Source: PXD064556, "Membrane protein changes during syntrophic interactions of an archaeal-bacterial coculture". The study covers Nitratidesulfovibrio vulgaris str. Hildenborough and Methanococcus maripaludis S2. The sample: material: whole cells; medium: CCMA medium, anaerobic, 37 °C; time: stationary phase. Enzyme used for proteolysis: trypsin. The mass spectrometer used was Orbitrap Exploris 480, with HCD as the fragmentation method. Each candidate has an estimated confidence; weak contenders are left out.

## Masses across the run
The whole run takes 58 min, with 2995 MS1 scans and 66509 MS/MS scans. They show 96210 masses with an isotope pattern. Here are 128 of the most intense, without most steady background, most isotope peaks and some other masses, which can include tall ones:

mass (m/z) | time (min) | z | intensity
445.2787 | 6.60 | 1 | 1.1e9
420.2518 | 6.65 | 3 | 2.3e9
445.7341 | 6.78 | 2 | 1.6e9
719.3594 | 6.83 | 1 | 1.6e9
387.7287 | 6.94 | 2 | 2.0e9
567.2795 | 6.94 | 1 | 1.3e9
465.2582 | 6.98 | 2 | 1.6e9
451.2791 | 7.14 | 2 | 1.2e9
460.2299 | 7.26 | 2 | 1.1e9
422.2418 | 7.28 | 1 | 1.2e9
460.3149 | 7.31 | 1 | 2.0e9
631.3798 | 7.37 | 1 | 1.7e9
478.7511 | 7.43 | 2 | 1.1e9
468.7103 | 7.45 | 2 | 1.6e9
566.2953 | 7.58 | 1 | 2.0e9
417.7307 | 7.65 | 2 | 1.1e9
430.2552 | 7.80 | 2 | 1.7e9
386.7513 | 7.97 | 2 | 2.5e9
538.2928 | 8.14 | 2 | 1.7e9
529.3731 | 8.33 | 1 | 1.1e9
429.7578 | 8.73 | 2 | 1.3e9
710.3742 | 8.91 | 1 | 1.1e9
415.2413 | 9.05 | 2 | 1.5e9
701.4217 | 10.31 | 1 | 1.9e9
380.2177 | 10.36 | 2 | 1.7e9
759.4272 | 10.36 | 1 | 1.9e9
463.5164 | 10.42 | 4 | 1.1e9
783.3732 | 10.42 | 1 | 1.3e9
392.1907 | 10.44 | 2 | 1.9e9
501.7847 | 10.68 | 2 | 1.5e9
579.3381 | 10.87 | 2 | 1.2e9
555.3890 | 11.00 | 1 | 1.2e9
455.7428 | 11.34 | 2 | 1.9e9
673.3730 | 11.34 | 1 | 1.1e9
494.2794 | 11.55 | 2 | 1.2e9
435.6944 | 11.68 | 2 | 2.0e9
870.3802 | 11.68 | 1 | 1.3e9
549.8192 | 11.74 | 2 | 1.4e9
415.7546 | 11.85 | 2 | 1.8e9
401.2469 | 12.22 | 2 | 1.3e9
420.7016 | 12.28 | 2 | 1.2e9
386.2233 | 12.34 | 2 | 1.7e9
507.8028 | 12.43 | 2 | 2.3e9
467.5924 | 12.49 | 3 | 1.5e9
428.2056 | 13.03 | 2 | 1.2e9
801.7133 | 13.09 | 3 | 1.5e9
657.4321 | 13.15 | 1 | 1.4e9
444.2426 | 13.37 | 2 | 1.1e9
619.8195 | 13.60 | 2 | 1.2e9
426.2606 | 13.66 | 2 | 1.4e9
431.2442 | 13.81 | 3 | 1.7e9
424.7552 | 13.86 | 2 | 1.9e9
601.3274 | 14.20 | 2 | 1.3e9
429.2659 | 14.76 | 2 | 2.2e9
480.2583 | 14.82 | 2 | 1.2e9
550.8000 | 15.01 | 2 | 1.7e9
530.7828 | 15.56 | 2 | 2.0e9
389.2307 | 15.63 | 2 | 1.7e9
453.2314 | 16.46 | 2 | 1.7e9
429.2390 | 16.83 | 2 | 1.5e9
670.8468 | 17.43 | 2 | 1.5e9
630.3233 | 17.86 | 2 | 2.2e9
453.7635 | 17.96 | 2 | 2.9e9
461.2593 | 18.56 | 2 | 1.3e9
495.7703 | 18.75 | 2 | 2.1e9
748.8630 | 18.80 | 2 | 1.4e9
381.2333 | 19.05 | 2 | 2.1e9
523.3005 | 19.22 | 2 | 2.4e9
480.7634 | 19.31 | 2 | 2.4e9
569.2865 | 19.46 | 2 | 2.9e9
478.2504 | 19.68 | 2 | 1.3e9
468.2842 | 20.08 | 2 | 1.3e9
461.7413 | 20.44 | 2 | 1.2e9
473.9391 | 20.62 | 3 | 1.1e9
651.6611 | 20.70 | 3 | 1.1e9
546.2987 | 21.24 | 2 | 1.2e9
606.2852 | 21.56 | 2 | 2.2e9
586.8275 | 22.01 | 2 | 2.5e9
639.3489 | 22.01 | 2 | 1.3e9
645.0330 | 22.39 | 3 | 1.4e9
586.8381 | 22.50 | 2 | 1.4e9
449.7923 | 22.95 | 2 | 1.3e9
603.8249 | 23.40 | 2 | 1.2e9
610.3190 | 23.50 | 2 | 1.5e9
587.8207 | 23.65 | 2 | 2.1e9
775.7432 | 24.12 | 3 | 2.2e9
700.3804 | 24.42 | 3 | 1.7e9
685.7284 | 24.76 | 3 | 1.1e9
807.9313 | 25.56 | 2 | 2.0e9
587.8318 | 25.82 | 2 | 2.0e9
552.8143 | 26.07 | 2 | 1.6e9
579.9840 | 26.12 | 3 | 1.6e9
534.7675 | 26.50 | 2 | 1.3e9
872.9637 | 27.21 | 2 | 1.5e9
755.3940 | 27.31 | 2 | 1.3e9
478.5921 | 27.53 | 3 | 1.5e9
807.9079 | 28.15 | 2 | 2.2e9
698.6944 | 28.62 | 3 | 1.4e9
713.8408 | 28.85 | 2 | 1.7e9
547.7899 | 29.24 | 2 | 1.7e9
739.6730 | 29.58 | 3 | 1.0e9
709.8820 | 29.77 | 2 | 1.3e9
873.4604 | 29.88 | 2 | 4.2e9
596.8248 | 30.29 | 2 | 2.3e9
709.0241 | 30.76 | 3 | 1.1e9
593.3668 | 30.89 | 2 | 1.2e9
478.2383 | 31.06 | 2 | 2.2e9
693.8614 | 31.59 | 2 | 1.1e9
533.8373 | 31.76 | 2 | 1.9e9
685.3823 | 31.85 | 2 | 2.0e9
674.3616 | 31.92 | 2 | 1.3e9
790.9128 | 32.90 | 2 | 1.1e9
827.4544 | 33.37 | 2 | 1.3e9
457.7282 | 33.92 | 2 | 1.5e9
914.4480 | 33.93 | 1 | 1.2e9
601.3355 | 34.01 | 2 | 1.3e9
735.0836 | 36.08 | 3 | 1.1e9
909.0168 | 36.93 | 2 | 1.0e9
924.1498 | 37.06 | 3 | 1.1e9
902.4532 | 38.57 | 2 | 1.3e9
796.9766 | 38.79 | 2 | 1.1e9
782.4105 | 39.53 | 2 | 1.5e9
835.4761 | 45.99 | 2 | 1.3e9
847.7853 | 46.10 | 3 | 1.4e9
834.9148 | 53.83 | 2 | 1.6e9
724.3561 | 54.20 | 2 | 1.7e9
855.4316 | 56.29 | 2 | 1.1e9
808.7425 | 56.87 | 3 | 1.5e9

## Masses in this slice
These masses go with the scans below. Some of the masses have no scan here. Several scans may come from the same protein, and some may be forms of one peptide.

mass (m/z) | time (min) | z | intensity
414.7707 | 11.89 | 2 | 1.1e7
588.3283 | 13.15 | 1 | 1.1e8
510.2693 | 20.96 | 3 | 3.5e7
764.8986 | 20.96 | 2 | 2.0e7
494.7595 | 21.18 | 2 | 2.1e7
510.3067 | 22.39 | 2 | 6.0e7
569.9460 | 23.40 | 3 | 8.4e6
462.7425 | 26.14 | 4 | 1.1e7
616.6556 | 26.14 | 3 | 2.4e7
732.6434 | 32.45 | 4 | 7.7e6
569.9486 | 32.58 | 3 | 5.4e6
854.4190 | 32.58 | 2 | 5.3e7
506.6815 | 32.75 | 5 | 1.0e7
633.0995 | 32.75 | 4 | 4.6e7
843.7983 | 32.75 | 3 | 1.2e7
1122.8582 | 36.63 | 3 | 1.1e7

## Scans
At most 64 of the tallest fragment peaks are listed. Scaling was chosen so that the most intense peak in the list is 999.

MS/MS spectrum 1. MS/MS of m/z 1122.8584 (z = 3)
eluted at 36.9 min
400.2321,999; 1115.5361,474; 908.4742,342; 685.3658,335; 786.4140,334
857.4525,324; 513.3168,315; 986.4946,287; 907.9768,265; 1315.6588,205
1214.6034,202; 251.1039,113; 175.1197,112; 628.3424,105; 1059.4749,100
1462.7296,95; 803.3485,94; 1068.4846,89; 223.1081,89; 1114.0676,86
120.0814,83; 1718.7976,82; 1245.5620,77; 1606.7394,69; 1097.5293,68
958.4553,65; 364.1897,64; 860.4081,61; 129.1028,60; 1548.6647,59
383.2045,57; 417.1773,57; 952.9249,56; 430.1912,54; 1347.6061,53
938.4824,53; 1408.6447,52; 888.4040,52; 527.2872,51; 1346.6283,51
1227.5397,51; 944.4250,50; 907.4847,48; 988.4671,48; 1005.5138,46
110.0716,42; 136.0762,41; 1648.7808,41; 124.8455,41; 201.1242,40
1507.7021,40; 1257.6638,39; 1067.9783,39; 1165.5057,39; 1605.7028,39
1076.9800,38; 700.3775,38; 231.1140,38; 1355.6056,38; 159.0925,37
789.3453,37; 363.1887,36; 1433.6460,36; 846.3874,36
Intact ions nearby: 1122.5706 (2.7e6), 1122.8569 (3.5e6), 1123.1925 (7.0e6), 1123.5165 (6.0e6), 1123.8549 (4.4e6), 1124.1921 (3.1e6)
Peak labels:
immonium H	110.0716
immonium F	120.0814
immonium Y	136.0762
immonium W	159.0925
y1	175.1197
int(TV)	201.1242
a2	223.1081
b2	251.1039
b3	364.1897
y3-NH3	383.2045
y3	400.2321
y4	513.3168
y5	628.3424
y6	685.3658
y7	786.4140
b15++	803.3485
y8	857.4525
b17++	888.4040
b18++	952.9249
y18-H2O++	958.4553
y9	986.4946
b10	1059.4749
b20-H2O++	1067.9783
b20-H2O++ M+1	1068.4846
b20++	1076.9800
y10-H2O	1097.5293
y10	1115.5361
y11	1214.6034
b11-H2O	1227.5397
b11	1245.5620
y12	1315.6588
b13	1433.6460
y13	1462.7296
b14	1548.6647
b15	1605.7028
y15	1648.7808
Best match: SYIEGEAAHTWTSDGLGEFTVEEATGDIPQR
How sure: 99%
Lower-ranked matches: none found
From: Chaperone protein HtpG (htpG, Q728G0, Nitratidesulfovibrio vulgaris)

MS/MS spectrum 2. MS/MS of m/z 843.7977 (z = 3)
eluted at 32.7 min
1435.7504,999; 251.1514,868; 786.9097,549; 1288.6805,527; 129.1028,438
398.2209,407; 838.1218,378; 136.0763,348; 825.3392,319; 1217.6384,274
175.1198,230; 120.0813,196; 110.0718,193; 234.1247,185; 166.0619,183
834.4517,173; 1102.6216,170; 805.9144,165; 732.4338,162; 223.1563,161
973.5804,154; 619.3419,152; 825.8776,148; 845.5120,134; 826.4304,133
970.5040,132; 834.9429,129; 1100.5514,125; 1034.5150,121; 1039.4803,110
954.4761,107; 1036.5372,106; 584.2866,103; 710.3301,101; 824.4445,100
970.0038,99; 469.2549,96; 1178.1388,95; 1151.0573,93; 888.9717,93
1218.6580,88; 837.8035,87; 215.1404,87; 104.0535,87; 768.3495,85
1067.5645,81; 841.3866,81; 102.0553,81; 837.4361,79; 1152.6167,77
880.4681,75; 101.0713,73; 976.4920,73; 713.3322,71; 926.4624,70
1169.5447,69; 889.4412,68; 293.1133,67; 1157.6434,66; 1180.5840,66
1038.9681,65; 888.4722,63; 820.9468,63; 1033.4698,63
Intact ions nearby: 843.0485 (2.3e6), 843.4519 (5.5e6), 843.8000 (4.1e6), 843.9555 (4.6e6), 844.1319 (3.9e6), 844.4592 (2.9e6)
Peak labels:
immonium E	102.0553
immonium H	110.0718
immonium F	120.0813
immonium Y	136.0763
y1	175.1198
precursor-H2O+++	837.8035
precursor-NH3+++	838.1218
b17++	1036.5372
y19-NH3++	1152.6167
b20++	1178.1388
Best match: AHLREDAAEFLEKYRIEGILR
How sure: 60%
Lower-ranked matches: none found
From: Chaperone protein HtpG (htpG, Q728G0, Nitratidesulfovibrio vulgaris), if the peptide is right

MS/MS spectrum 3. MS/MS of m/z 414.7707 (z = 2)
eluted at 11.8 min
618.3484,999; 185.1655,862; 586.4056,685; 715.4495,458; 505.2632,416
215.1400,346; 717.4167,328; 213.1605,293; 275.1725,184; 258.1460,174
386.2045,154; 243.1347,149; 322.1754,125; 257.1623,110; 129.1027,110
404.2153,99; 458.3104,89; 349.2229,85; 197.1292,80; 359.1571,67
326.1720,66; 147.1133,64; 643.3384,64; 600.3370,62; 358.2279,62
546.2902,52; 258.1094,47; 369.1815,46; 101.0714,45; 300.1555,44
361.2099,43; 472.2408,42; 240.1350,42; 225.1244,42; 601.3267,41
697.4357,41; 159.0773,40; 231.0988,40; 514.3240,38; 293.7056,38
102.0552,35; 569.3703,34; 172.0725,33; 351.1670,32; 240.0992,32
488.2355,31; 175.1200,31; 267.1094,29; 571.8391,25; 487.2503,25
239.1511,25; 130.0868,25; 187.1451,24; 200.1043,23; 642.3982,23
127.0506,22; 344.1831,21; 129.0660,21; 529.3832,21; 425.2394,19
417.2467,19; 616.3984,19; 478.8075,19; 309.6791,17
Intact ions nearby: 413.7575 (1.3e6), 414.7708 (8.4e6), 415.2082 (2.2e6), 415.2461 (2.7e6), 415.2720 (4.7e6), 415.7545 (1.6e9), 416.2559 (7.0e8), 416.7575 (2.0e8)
Peak labels:
immonium E	102.0552
y1-H2O	129.1027
y1-NH3	130.0868
y1	147.1133
a2	215.1400
b2-H2O	225.1244
b2	243.1347
y5++	293.7056
b3	300.1555
y6-H2O++	349.2229
y6++	358.2279
y4	529.3832
y5	586.4056
y6-H2O	697.4357
y6	715.4495
Best match: IEGILRK
How sure: 90%
Lower-ranked matches: none found
From: Chaperone protein HtpG (htpG, Q728G0, Nitratidesulfovibrio vulgaris)
Probably co-isolated: IVITEQK (2+, m/z 415.76): b2 213.1605, y2 275.1725, y3 404.2153, y4 505.2632, y5 618.3484, y6 717.4167

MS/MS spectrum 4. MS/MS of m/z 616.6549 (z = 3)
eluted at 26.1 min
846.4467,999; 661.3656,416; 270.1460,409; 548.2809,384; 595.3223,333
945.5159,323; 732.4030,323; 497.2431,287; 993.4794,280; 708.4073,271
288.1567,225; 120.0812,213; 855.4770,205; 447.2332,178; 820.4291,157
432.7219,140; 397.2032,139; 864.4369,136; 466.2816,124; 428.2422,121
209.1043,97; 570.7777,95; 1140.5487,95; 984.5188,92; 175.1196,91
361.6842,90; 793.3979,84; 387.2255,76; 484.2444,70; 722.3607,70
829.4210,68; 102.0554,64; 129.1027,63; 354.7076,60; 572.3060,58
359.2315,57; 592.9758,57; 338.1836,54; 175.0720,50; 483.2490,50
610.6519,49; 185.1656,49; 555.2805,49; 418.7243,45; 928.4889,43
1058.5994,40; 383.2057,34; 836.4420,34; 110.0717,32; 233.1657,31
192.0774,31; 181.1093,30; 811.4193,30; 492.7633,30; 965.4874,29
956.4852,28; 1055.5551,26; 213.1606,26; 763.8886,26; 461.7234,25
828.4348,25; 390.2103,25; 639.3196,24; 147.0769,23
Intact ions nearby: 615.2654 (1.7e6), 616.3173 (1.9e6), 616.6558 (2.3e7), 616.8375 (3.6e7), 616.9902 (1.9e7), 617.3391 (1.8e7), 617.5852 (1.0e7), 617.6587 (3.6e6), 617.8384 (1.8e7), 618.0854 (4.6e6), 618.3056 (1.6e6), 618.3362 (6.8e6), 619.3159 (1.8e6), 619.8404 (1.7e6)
Peak labels:
immonium E	102.0554
immonium H	110.0717
immonium F	120.0812
y1	175.1196
a2	181.1093
b2	209.1043
y2	338.1836
y5++	354.7076
b6++	361.6842
b7++	397.2032
y6++	428.2422
b8++	432.7219
y3	466.2816
y7++	492.7633
b9++	497.2431
b10++	570.7777
y14+++	592.9758
y4	595.3223
precursor-H2O+++	610.6519
y5	708.4073
b6	722.3607
y12++	763.8886
b7	793.3979
y13-H2O++	811.4193
y13++	820.4291
a8	836.4420
y6	855.4770
b8	864.4369
a9	965.4874
y7	984.5188
b9	993.4794
y8	1055.5551
b10	1140.5487
Best match: AHLREDAAEFLEKYR
How sure: 99%
Lower-ranked matches: none found
From: Chaperone protein HtpG (htpG, Q728G0, Nitratidesulfovibrio vulgaris)
Probably co-isolated: SSLVNALTGTNR (2+, m/z 616.84): b2 175.0720, b3 288.1567, b4 387.2255, y3 390.2103, y4 447.2332, y5 548.2809, b6 572.3060, y6 661.3656, y7 732.4030, y8 846.4467, y9 945.5159, y10 1058.5994

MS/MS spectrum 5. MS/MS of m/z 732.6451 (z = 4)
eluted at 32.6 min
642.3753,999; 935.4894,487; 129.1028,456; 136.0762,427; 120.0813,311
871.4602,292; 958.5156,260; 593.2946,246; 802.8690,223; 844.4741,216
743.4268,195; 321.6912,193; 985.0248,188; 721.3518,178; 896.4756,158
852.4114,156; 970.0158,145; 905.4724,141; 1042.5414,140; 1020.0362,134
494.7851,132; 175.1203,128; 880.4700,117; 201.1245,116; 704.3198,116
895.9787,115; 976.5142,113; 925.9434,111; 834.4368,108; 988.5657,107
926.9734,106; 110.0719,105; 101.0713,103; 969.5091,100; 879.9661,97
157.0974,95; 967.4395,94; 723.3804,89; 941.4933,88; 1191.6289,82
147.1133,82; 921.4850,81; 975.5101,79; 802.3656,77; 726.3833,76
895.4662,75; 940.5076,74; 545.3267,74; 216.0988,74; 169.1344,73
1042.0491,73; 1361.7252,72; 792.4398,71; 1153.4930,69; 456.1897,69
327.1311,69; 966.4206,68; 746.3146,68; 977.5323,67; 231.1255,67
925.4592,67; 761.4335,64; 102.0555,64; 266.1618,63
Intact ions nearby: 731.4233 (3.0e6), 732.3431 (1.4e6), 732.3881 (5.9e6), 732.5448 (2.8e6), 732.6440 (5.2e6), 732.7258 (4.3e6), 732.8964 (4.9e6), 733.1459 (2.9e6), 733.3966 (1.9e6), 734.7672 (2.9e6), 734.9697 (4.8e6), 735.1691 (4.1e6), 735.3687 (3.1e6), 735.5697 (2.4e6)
Peak labels:
immonium Q	101.0713
immonium E	102.0555
immonium H	110.0719
immonium F	120.0813
y1	175.1203
int(IS)	201.1245
int(SQ)	216.0988
b2	266.1618
y5++	321.6912
y4	545.3267
y5	642.3753
y6	743.4268
y7	844.4741
b15++	871.4602
b16-NH3++	926.9734
b16++	935.4894
y8-H2O	940.5076
y8-NH3	941.4933
y8	958.5156
b8	975.5101
b8 M+1	976.5142
b17++	985.0248
b18++	1042.0491
b21++	1191.6289
Best match: KHSQFISFPIRVDGEQVNTTPALWR with an M+1 precursor
How sure: 90%
Lower-ranked matches: none found
From: Chaperone protein HtpG (htpG, Q728G0, Nitratidesulfovibrio vulgaris)

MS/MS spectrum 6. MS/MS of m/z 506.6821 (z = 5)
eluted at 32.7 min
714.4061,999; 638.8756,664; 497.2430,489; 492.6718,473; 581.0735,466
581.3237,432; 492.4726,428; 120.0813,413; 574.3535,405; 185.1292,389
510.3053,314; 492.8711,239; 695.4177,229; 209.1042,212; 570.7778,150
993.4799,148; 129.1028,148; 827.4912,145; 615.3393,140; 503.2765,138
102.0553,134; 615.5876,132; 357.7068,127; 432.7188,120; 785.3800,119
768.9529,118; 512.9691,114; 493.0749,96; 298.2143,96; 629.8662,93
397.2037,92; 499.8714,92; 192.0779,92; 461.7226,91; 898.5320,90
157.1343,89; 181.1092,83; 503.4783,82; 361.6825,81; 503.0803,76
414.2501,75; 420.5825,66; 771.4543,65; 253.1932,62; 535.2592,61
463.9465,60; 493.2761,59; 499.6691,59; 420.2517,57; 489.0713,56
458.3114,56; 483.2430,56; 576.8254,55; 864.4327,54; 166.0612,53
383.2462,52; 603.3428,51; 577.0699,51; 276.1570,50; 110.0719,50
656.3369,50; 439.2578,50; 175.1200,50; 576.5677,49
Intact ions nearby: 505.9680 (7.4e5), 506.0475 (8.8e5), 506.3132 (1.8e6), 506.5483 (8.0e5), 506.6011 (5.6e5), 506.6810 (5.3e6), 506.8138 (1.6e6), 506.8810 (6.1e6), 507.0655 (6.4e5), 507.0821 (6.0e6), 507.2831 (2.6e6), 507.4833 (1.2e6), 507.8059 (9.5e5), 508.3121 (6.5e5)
Relative to scan 4, the neutral mass is about 681.43 Da heavier. Shared peaks include scan 4's b6++, b7++, b8, b8++, b9, b9++, b10++ and y1. Shifted by that mass, divided by the ion's charge: scan 4's y5++ to 695.4177 (y11++ here), y6++ to 768.9529 (y12++ here).
Peak labels:
immonium E	102.0553
immonium H	110.0719
immonium F	120.0813
y1	175.1200
a2	181.1092
b2	209.1042
b6++	361.6825
b7++	397.2037
b8++	432.7188
y4	458.3114
y11+++	463.9465
y20^5	492.4726
y20^5 M+1	492.6718
y20^5 M+2	492.8711
y20^5 M+3	493.0749
b9++	497.2430
precursor-H2O^5	503.0803
precursor-NH3^5	503.2765
precursor-NH3^5 M+1	503.4783
y8++	510.3053
y12+++	512.9691
b10++	570.7778
y9++	574.3535
y15+++	603.3428
y10-H2O++	629.8662
y10++	638.8756
y11++	695.4177
y12++	768.9529
b8	864.4327
b9	993.4799
Best match: AHLREDAAEFLEKYRIEGILR
How sure: 99%
Lower-ranked matches: none found
From: Chaperone protein HtpG (htpG, Q728G0, Nitratidesulfovibrio vulgaris)
Probably co-isolated: IAIPILDEK (2+, m/z 506.31): b2 185.1292, y2 276.1570, b3 298.2143, y6 714.4061, y7 827.4912, y8 898.5320

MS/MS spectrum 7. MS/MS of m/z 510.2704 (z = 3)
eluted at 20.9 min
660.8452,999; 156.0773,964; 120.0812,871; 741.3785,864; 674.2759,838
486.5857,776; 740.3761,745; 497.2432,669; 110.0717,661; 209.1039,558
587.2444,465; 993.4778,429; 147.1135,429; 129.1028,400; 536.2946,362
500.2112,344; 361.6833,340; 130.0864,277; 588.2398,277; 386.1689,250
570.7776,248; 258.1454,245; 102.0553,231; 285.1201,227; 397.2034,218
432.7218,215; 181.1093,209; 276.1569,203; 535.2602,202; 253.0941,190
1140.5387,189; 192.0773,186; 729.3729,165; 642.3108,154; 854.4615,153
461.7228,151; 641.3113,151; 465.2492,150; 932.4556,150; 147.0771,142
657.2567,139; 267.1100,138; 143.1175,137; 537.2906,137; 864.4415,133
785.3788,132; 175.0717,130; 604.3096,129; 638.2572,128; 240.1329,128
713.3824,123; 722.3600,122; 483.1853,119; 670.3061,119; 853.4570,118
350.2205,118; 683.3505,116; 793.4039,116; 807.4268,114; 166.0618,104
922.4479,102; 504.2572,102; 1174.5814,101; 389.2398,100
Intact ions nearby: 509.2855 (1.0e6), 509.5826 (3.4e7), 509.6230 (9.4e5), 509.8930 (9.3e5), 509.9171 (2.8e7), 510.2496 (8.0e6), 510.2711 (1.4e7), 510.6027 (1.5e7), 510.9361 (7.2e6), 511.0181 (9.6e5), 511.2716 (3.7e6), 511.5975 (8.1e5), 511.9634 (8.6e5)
Against scan 4, the neutral mass is about 319.15 Da lighter. The peaks in common include that scan's b7, b7++, b8, b8++, b9, b9++, b10 and b10++. Shifted by that mass, divided by the ion's charge: scan 4's y12++ to 604.3096 (y10++ here), y13++ to 660.8452 (y11++ here), y14+++ to 486.5857 (y12+++ here).
Peak labels:
immonium E	102.0553
immonium H	110.0717
immonium F	120.0812
y1-H2O	129.1028
y1-NH3	130.0864
y1	147.1135
a2	181.1093
b2	209.1039
y2-H2O	258.1454
y2	276.1569
b6++	361.6833
y3	389.2398
b7++	397.2034
b8++	432.7218
y12+++	486.5857
b9++	497.2432
precursor-H2O+++	504.2572
int(HLRE)	536.2946
b10++	570.7776
y10++	604.3096
y11++	660.8452
b6	722.3600
y12++	729.3729
b7	793.4039
y7	807.4268
b8	864.4415
y8	922.4479
b9	993.4778
b10	1140.5387
Best match: AHLREDAAEFLEK
How sure: 90%
Lower-ranked matches: none found
From: Chaperone protein HtpG (htpG, Q728G0, Nitratidesulfovibrio vulgaris)
Probably co-isolated: VLHDAFGLSSNTEH (3+, m/z 509.58): y1 156.0773, y2 285.1201, b3 350.2205, y3 386.1689, b4 465.2492, y4 500.2112, y5 587.2444, y6 674.2759, b6 683.3505, b7 740.3761, b8 853.4570

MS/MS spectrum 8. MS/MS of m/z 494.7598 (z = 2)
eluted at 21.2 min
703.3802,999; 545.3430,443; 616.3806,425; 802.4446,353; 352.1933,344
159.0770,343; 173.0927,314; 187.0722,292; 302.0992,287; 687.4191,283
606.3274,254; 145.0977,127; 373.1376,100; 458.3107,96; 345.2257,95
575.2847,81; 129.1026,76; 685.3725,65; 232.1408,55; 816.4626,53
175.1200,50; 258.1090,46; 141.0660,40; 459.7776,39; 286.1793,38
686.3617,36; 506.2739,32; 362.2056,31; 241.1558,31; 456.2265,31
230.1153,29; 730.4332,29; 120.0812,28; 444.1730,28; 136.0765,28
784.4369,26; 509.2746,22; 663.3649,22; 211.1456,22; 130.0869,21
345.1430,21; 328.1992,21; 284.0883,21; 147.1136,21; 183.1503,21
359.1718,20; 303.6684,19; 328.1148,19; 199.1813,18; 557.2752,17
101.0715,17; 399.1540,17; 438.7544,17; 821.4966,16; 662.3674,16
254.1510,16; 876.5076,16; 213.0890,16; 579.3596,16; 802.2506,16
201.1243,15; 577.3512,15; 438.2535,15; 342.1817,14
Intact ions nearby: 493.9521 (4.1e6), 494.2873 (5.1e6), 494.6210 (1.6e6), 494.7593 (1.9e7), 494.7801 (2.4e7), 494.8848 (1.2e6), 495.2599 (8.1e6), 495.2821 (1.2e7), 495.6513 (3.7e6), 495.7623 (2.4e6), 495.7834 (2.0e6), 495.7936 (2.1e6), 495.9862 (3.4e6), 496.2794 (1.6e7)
Peak labels:
a2	159.0770
y1	175.1200
b2	187.0722
int(SI)	201.1243
int(AAS)	230.1153
y2	232.1408
int(ADA)	258.1090
b3-H2O	284.0883
b3	302.0992
y3-NH3	328.1992
a4	345.1430
y3	345.2257
b4	373.1376
b5	444.1730
y4	458.3107
y5	545.3430
y6	616.3806
y7	687.4191
y8-H2O	784.4369
y8	802.4446
Best match: DADAASIIGR
How sure: 99%
Lower-ranked matches: none found
From: Chaperone protein HtpG (htpG, Q728G0, Nitratidesulfovibrio vulgaris)
Probably co-isolated: TAIPPFNTK (2+, m/z 494.78): y1 147.1136, b2 173.0927, b3 286.1793, y3 362.2056, y4 509.2746, y5 606.3274, y6 703.3802, y7 816.4626

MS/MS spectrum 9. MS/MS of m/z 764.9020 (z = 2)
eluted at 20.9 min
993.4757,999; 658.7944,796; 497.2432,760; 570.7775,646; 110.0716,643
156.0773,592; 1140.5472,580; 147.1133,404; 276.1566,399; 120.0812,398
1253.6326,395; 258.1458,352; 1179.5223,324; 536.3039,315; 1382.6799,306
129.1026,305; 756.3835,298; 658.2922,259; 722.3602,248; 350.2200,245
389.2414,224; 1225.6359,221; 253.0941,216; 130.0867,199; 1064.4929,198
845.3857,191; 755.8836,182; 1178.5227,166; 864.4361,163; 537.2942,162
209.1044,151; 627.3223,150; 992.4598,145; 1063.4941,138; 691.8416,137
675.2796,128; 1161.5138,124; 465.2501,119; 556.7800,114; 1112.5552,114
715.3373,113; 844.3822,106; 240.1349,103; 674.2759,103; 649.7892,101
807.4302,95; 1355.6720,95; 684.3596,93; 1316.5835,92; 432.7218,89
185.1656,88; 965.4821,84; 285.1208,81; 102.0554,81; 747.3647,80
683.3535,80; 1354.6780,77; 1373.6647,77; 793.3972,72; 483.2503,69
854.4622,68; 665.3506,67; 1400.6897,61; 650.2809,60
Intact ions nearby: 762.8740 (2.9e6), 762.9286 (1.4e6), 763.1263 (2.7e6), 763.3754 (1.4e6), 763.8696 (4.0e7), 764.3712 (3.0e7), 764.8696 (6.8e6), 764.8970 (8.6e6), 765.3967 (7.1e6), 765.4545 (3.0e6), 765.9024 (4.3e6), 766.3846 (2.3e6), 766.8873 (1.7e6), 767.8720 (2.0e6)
Same neutral mass as scan 7, at another charge and at about the same time. Recurring here: scan 7's b9, b9++, b10, b10++, y1, y2, y3 and y7.
Peak labels:
immonium E	102.0554
immonium H	110.0716
immonium F	120.0812
y1-H2O	129.1026
y1-NH3	130.0867
y1	147.1133
b2	209.1044
y2-H2O	258.1458
y2	276.1566
y3	389.2414
b8++	432.7218
b9++	497.2432
b10++	570.7775
b11++	627.3223
y5	665.3506
b12++	691.8416
b6	722.3602
precursor-H2O++	755.8836
precursor-NH3++	756.3835
b7	793.3972
y7	807.4302
b8	864.4361
a9	965.4821
b9	993.4757
a10	1112.5552
b10	1140.5472
a11	1225.6359
b11	1253.6326
a12	1354.6780
a12 M+1	1355.6720
b12	1382.6799
Best match: AHLREDAAEFLEK
How sure: 90%
Lower-ranked matches: none found
From: Chaperone protein HtpG (htpG, Q728G0, Nitratidesulfovibrio vulgaris)
Probably co-isolated: VLHDAFGLSSNTEH (2+, m/z 763.87): y1 156.0773, y2 285.1208, b3 350.2200, b4 465.2501, y6 674.2759, b6 683.3535, y8 844.3822

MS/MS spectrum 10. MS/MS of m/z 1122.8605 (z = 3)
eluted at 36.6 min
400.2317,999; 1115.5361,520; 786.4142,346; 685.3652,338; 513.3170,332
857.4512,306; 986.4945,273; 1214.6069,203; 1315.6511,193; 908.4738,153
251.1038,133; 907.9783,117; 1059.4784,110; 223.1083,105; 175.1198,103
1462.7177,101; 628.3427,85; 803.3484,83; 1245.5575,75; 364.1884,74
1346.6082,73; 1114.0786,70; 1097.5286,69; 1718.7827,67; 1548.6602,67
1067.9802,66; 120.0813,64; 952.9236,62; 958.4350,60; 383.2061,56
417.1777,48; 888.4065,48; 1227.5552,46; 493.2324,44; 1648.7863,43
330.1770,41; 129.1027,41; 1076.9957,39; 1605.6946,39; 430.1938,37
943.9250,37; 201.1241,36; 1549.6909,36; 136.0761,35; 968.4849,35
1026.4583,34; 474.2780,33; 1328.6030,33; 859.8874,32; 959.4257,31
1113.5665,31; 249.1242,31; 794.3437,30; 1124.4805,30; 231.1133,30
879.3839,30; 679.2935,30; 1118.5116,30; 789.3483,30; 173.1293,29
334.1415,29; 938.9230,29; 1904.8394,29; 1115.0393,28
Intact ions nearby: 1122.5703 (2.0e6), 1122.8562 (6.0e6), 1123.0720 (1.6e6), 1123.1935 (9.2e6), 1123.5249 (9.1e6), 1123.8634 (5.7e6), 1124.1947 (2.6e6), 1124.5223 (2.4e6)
Same precursor as scan 1 and at about the same time. Recurring here: scan 1's y7, y8, y9, y10, y11, y12, y13 and y15.
Peak labels:
immonium F	120.0813
immonium Y	136.0761
int(TV-CO)	173.1293
y1	175.1198
int(TV)	201.1241
a2	223.1083
int(FT-H2O)	231.1133
int(FT)	249.1242
b2	251.1038
int(GEF)	334.1415
b3	364.1884
y3-NH3	383.2061
y3	400.2317
b4	493.2324
y4	513.3170
y5	628.3427
b6	679.2935
y6	685.3652
y7	786.4142
b15-H2O++	794.3437
b15++	803.3484
y8	857.4512
b16++	859.8874
b17++	888.4065
b18-H2O++	943.9250
b18++	952.9236
b9	958.4350
y9-H2O	968.4849
y9	986.4945
b19++	1026.4583
b10	1059.4784
b20-H2O++	1067.9802
y10-H2O	1097.5286
y10	1115.5361
y11	1214.6069
b11-H2O	1227.5552
b11	1245.5575
y12	1315.6511
b12-H2O	1328.6030
b12	1346.6082
y13	1462.7177
b14	1548.6602
b15	1605.6946
y15	1648.7863
b16	1718.7827
b18	1904.8394
Best match: SYIEGEAAHTWTSDGLGEFTVEEATGDIPQR
How sure: 99%
Lower-ranked matches: none found
From: Chaperone protein HtpG (htpG, Q728G0, Nitratidesulfovibrio vulgaris)

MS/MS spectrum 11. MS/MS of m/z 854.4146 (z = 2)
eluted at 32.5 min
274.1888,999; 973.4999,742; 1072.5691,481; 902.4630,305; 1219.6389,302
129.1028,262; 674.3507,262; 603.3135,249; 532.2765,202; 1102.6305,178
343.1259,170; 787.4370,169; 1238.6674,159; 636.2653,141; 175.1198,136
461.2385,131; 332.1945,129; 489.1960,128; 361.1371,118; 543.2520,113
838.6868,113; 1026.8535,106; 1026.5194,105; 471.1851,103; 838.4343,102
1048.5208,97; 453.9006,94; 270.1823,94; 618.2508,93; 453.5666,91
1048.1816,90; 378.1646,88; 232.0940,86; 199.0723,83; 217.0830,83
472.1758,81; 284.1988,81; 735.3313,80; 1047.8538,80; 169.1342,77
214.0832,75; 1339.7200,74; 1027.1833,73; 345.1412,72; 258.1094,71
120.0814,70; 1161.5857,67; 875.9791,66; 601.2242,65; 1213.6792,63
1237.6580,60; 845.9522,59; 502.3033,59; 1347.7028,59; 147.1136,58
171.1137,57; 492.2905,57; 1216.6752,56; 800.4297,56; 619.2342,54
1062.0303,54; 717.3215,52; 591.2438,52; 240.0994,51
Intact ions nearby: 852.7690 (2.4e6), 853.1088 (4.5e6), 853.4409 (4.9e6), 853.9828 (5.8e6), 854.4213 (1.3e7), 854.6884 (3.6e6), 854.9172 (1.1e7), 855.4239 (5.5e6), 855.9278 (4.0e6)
Peak labels:
immonium F	120.0814
y1-H2O	129.1028
y1	147.1136
int(VA)	171.1137
int(SE-H2O)	199.0723
b3-H2O	214.0832
int(SE)	217.0830
b3	232.0940
int(EQ-H2O)	240.0994
int(EQ)	258.1094
y3	332.1945
b4-H2O	343.1259
int(SEQ)	345.1412
b4	361.1371
y4	461.2385
b5-H2O	471.1851
b5	489.1960
y5	532.2765
y6	603.3135
b6-H2O	618.2508
b6-NH3	619.2342
b6	636.2653
y7	674.3507
b7-H2O	717.3215
b7	735.3313
y8	787.4370
y9	902.4630
y10	973.4999
y11	1072.5691
y12	1219.6389
y13	1347.7028
Best match: SGSEQFVADLAAAENAK
How sure: 99%
Lower-ranked matches: none found
From: Chaperone protein HtpG (htpG, Q728G0, Nitratidesulfovibrio vulgaris)

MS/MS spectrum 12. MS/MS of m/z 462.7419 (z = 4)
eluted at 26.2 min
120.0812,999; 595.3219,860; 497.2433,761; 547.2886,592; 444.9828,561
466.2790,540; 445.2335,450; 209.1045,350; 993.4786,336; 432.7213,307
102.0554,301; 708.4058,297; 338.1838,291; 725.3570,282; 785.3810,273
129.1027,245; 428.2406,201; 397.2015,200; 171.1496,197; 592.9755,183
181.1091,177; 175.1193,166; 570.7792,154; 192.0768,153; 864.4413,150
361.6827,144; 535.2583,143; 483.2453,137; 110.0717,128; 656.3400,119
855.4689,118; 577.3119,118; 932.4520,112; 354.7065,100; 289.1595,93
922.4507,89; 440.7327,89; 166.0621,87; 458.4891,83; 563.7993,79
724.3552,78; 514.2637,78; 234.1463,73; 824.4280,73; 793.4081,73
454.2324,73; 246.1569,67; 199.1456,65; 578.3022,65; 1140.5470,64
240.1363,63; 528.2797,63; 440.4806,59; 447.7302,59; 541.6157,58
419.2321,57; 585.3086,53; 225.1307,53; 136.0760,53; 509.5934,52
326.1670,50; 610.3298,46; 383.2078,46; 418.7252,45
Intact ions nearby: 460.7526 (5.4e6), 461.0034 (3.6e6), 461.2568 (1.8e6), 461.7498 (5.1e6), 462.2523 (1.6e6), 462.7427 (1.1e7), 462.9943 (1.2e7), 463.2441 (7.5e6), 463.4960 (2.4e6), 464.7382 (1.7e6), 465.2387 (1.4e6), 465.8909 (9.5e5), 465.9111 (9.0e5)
Same neutral mass as scan 4, at another charge and at about the same time. Recurring here: that scan's y2, y3, y4, y5, y5++, y6, y6++ and y14+++.
Peak labels:
immonium E	102.0554
immonium H	110.0717
immonium F	120.0812
immonium Y	136.0760
y1	175.1193
a2	181.1091
b2	209.1045
y3-NH3++	225.1307
y4-H2O++	289.1595
y2	338.1838
y5++	354.7065
b6++	361.6827
b7++	397.2015
y6-H2O++	419.2321
y6++	428.2406
b8++	432.7213
y14++++	444.9828
y14++++ M+1	445.2335
precursor-NH3++++	458.4891
y3	466.2790
b9++	497.2433
y12+++	509.5934
int(LRED)	514.2637
y8++	528.2797
y13+++	547.2886
y9++	563.7993
b10++	570.7792
y4-H2O	577.3119
y14+++	592.9755
y4	595.3219
y5	708.4058
y6	855.4689
b8	864.4413
b9	993.4786
b10	1140.5470
Best match: AHLREDAAEFLEKYR
How sure: 99%
Lower-ranked matches: none found
From: Chaperone protein HtpG (htpG, Q728G0, Nitratidesulfovibrio vulgaris)

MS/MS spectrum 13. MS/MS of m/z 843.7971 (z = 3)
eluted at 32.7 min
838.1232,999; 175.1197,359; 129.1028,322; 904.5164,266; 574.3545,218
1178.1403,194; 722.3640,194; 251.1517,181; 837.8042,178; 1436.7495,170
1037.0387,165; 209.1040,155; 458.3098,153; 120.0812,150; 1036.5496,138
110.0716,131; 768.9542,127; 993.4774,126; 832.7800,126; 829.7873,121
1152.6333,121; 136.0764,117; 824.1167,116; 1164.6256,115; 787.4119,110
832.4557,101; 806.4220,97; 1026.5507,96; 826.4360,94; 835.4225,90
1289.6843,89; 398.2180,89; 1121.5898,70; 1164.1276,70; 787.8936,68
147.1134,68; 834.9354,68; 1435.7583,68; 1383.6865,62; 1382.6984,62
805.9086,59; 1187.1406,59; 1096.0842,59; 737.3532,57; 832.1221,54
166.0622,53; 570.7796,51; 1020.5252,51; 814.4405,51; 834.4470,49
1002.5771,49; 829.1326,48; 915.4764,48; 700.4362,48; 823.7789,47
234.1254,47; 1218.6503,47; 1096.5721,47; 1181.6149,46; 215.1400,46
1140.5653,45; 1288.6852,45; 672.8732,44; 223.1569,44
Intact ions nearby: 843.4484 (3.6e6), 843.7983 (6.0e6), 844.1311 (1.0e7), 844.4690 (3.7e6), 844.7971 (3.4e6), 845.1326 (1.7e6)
The same neutral mass as scan 6, at another charge and at about the same time. Shared peaks include that scan's b2, b9, b10++, y1, y4, y9++ and y12++.
Peak labels:
immonium H	110.0716
immonium F	120.0812
immonium Y	136.0764
y1	175.1197
b2	209.1040
int(HL-CO)	223.1569
int(HL)	251.1517
y4	458.3098
b10++	570.7796
y9++	574.3545
y6	700.4362
b6	722.3640
y12++	768.9542
precursor-H2O+++	837.8042
precursor-NH3+++	838.1232
y15++	904.5164
b15++	915.4764
b9	993.4774
y8-NH3	1002.5771
y17++	1026.5507
b17++	1036.5496
y18-NH3++	1096.0842
b19++	1121.5898
b10	1140.5653
y19-NH3++	1152.6333
b20++	1178.1403
b12	1382.6984
Best match: AHLREDAAEFLEKYRIEGILR
How sure: 99%
Lower-ranked matches: none found
From: Chaperone protein HtpG (htpG, Q728G0, Nitratidesulfovibrio vulgaris)

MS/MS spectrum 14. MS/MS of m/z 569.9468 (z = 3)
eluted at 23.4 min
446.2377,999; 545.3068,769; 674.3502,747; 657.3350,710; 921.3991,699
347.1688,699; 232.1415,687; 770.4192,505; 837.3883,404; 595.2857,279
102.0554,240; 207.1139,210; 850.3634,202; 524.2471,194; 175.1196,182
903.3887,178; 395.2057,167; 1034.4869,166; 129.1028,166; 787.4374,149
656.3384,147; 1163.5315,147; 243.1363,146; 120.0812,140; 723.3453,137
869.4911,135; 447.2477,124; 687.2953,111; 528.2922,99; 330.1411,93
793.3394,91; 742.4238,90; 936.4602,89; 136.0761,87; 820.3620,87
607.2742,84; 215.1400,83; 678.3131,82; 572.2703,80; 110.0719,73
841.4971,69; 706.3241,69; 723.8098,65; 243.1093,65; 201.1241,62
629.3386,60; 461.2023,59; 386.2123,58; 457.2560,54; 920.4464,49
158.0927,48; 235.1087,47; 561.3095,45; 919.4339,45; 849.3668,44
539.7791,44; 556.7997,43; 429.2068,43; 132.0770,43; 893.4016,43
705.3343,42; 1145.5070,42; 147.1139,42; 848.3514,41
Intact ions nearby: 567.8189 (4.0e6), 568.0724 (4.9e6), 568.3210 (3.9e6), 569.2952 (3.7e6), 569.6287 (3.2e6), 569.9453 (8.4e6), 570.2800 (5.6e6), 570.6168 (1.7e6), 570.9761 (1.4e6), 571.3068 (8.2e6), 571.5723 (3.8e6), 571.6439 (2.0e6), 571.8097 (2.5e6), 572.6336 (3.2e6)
Same neutral mass as scan 11, at another charge, but 9 min earlier. The peaks in common include that scan's y1, y7 and y8.
Peak labels:
immonium E	102.0554
immonium F	120.0812
y1-H2O	129.1028
y1	147.1139
y2-NH3	201.1241
y7-H2O	656.3384
y7	674.3502
y8	787.4374
a9	893.4016
b9-H2O	903.3887
b9	921.3991
b10	1034.4869
Best match: SGSEQFVADLAAAENAK
How sure: 60%
Lower-ranked matches: none found
From: Chaperone protein HtpG (htpG, Q728G0, Nitratidesulfovibrio vulgaris), if the peptide is right

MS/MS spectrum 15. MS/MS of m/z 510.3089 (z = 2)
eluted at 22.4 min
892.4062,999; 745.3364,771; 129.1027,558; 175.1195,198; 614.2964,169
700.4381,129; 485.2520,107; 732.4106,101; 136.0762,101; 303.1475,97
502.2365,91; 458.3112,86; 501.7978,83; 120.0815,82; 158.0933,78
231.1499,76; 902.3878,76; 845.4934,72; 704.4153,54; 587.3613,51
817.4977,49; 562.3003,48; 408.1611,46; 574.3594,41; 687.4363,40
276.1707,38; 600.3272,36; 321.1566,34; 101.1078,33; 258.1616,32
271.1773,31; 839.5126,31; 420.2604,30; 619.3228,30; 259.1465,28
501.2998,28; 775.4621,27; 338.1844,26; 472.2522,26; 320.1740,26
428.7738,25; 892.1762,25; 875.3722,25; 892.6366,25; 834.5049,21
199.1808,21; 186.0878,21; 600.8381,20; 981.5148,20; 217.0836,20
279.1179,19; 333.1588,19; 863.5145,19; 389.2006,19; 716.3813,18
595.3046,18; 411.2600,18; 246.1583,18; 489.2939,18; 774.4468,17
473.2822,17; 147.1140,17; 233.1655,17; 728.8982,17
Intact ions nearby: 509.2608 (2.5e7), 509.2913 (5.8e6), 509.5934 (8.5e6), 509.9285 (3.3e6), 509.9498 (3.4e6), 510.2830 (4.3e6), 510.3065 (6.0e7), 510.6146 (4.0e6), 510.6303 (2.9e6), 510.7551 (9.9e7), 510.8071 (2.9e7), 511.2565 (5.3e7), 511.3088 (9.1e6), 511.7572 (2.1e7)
Relative to scan 13, the neutral mass is about 1509.77 Da lighter. Shared peaks include scan 13's y1, y4 and y6.
Peak labels:
immonium Y	136.0762
y1-NH3	158.0933
y1	175.1195
y2-NH3	271.1773
b2-NH3	303.1475
b2	320.1740
y7-NH3++	420.2604
y7++	428.7738
y4	458.3112
precursor-H2O++	501.2998
precursor-NH3++	501.7978
b4	562.3003
b5	619.3228
y6	700.4381
a6	704.4153
b6	732.4106
a7	817.4977
y7-NH3	839.5126
b7	845.4934
Best match: YRIEGILR
How sure: 99%
Lower-ranked matches: none found
From: Chaperone protein HtpG (htpG, Q728G0, Nitratidesulfovibrio vulgaris)
Probably co-isolated: KFMEFYR (2+, m/z 510.76): b2 276.1707, y2 338.1844, y3 485.2520, y4 614.2964, y5 745.3364, y6 892.4062

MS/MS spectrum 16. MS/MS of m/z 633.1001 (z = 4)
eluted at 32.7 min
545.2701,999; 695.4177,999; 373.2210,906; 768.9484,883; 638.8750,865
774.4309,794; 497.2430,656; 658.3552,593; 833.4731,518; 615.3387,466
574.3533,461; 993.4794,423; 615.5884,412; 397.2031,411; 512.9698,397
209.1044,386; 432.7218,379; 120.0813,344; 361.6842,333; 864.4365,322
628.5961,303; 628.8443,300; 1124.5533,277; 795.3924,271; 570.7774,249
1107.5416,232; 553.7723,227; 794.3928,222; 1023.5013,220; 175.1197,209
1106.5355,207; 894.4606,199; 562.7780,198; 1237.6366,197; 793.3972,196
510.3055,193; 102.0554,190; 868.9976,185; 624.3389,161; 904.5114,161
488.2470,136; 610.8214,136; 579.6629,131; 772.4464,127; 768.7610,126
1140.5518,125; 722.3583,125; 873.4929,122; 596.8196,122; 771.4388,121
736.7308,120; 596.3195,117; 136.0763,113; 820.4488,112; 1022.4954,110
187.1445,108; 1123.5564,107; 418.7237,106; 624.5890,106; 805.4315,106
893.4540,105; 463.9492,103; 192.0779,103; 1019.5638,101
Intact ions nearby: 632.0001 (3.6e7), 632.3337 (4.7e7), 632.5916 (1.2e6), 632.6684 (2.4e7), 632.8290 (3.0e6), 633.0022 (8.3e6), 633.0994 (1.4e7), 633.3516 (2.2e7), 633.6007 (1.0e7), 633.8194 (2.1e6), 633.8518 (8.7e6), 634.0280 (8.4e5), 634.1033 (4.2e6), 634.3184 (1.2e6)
Same neutral mass as scan 13, at another charge and at about the same time. The peaks in common include scan 13's b6, b9, b10, b10++, y1, y9++, y12++ and y15++.
Peak labels:
immonium E	102.0554
immonium F	120.0813
immonium Y	136.0763
y1	175.1197
b2	209.1044
b6++	361.6842
b7++	397.2031
b8++	432.7218
y11+++	463.9492
b9++	497.2430
y8++	510.3055
y12+++	512.9698
b10++	570.7774
y9++	574.3533
y14+++	579.6629
y20++++	615.3387
y20++++ M+1	615.5884
precursor-H2O++++	628.5961
precursor-NH3++++	628.8443
y10++	638.8750
y11++	695.4177
b6	722.3583
y18+++	736.7308
y12++	768.9484
y19+++	774.4309
b7	793.3972
y13++	833.4731
b8	864.4365
y14++	868.9976
y15++	904.5114
b9	993.4794
b10	1140.5518
Best match: AHLREDAAEFLEKYRIEGILR
How sure: 99%
Lower-ranked matches: none found
From: Chaperone protein HtpG (htpG, Q728G0, Nitratidesulfovibrio vulgaris)
Probably co-isolated: YFRPTEVETLLGDPTR (3+, m/z 632.00): y3 373.2210, y4 488.2470, y5 545.2701, y6 658.3552, y7 771.4388, b7 893.4540, b8 1022.4954

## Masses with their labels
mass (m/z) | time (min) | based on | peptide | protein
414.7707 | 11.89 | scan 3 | IEGILRK | htpG
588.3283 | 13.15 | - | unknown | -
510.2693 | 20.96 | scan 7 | AHLREDAAEFLEK | htpG
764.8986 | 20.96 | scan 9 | AHLREDAAEFLEK | htpG
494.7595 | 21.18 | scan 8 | DADAASIIGR | htpG
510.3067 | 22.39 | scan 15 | YRIEGILR | htpG
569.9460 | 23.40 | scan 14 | SGSEQFVADLAAAENAK (uncertain) | htpG, if the peptide is right
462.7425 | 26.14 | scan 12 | AHLREDAAEFLEKYR | htpG
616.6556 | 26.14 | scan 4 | AHLREDAAEFLEKYR | htpG
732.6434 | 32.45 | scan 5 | KHSQFISFPIRVDGEQVNTTPALWR with an M+1 precursor | htpG
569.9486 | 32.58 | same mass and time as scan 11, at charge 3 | SGSEQFVADLAAAENAK | htpG
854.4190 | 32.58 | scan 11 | SGSEQFVADLAAAENAK | htpG
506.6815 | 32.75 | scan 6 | AHLREDAAEFLEKYRIEGILR | htpG
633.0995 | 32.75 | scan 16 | AHLREDAAEFLEKYRIEGILR | htpG
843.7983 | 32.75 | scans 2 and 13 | AHLREDAAEFLEKYRIEGILR | htpG
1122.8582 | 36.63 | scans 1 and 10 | SYIEGEAAHTWTSDGLGEFTVEEATGDIPQR | htpG

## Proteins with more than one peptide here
- Scans 1, 3, 4, 5, 6, 7, 8, 9, 10, 11, 12, 13, 15 and 16: 9 peptides of Chaperone protein HtpG (htpG, Q728G0, Nitratidesulfovibrio vulgaris). These scans cover residues 101-127, 148-178 and 184-229 of its 637 residues. Scans 2 and 14 may belong here too.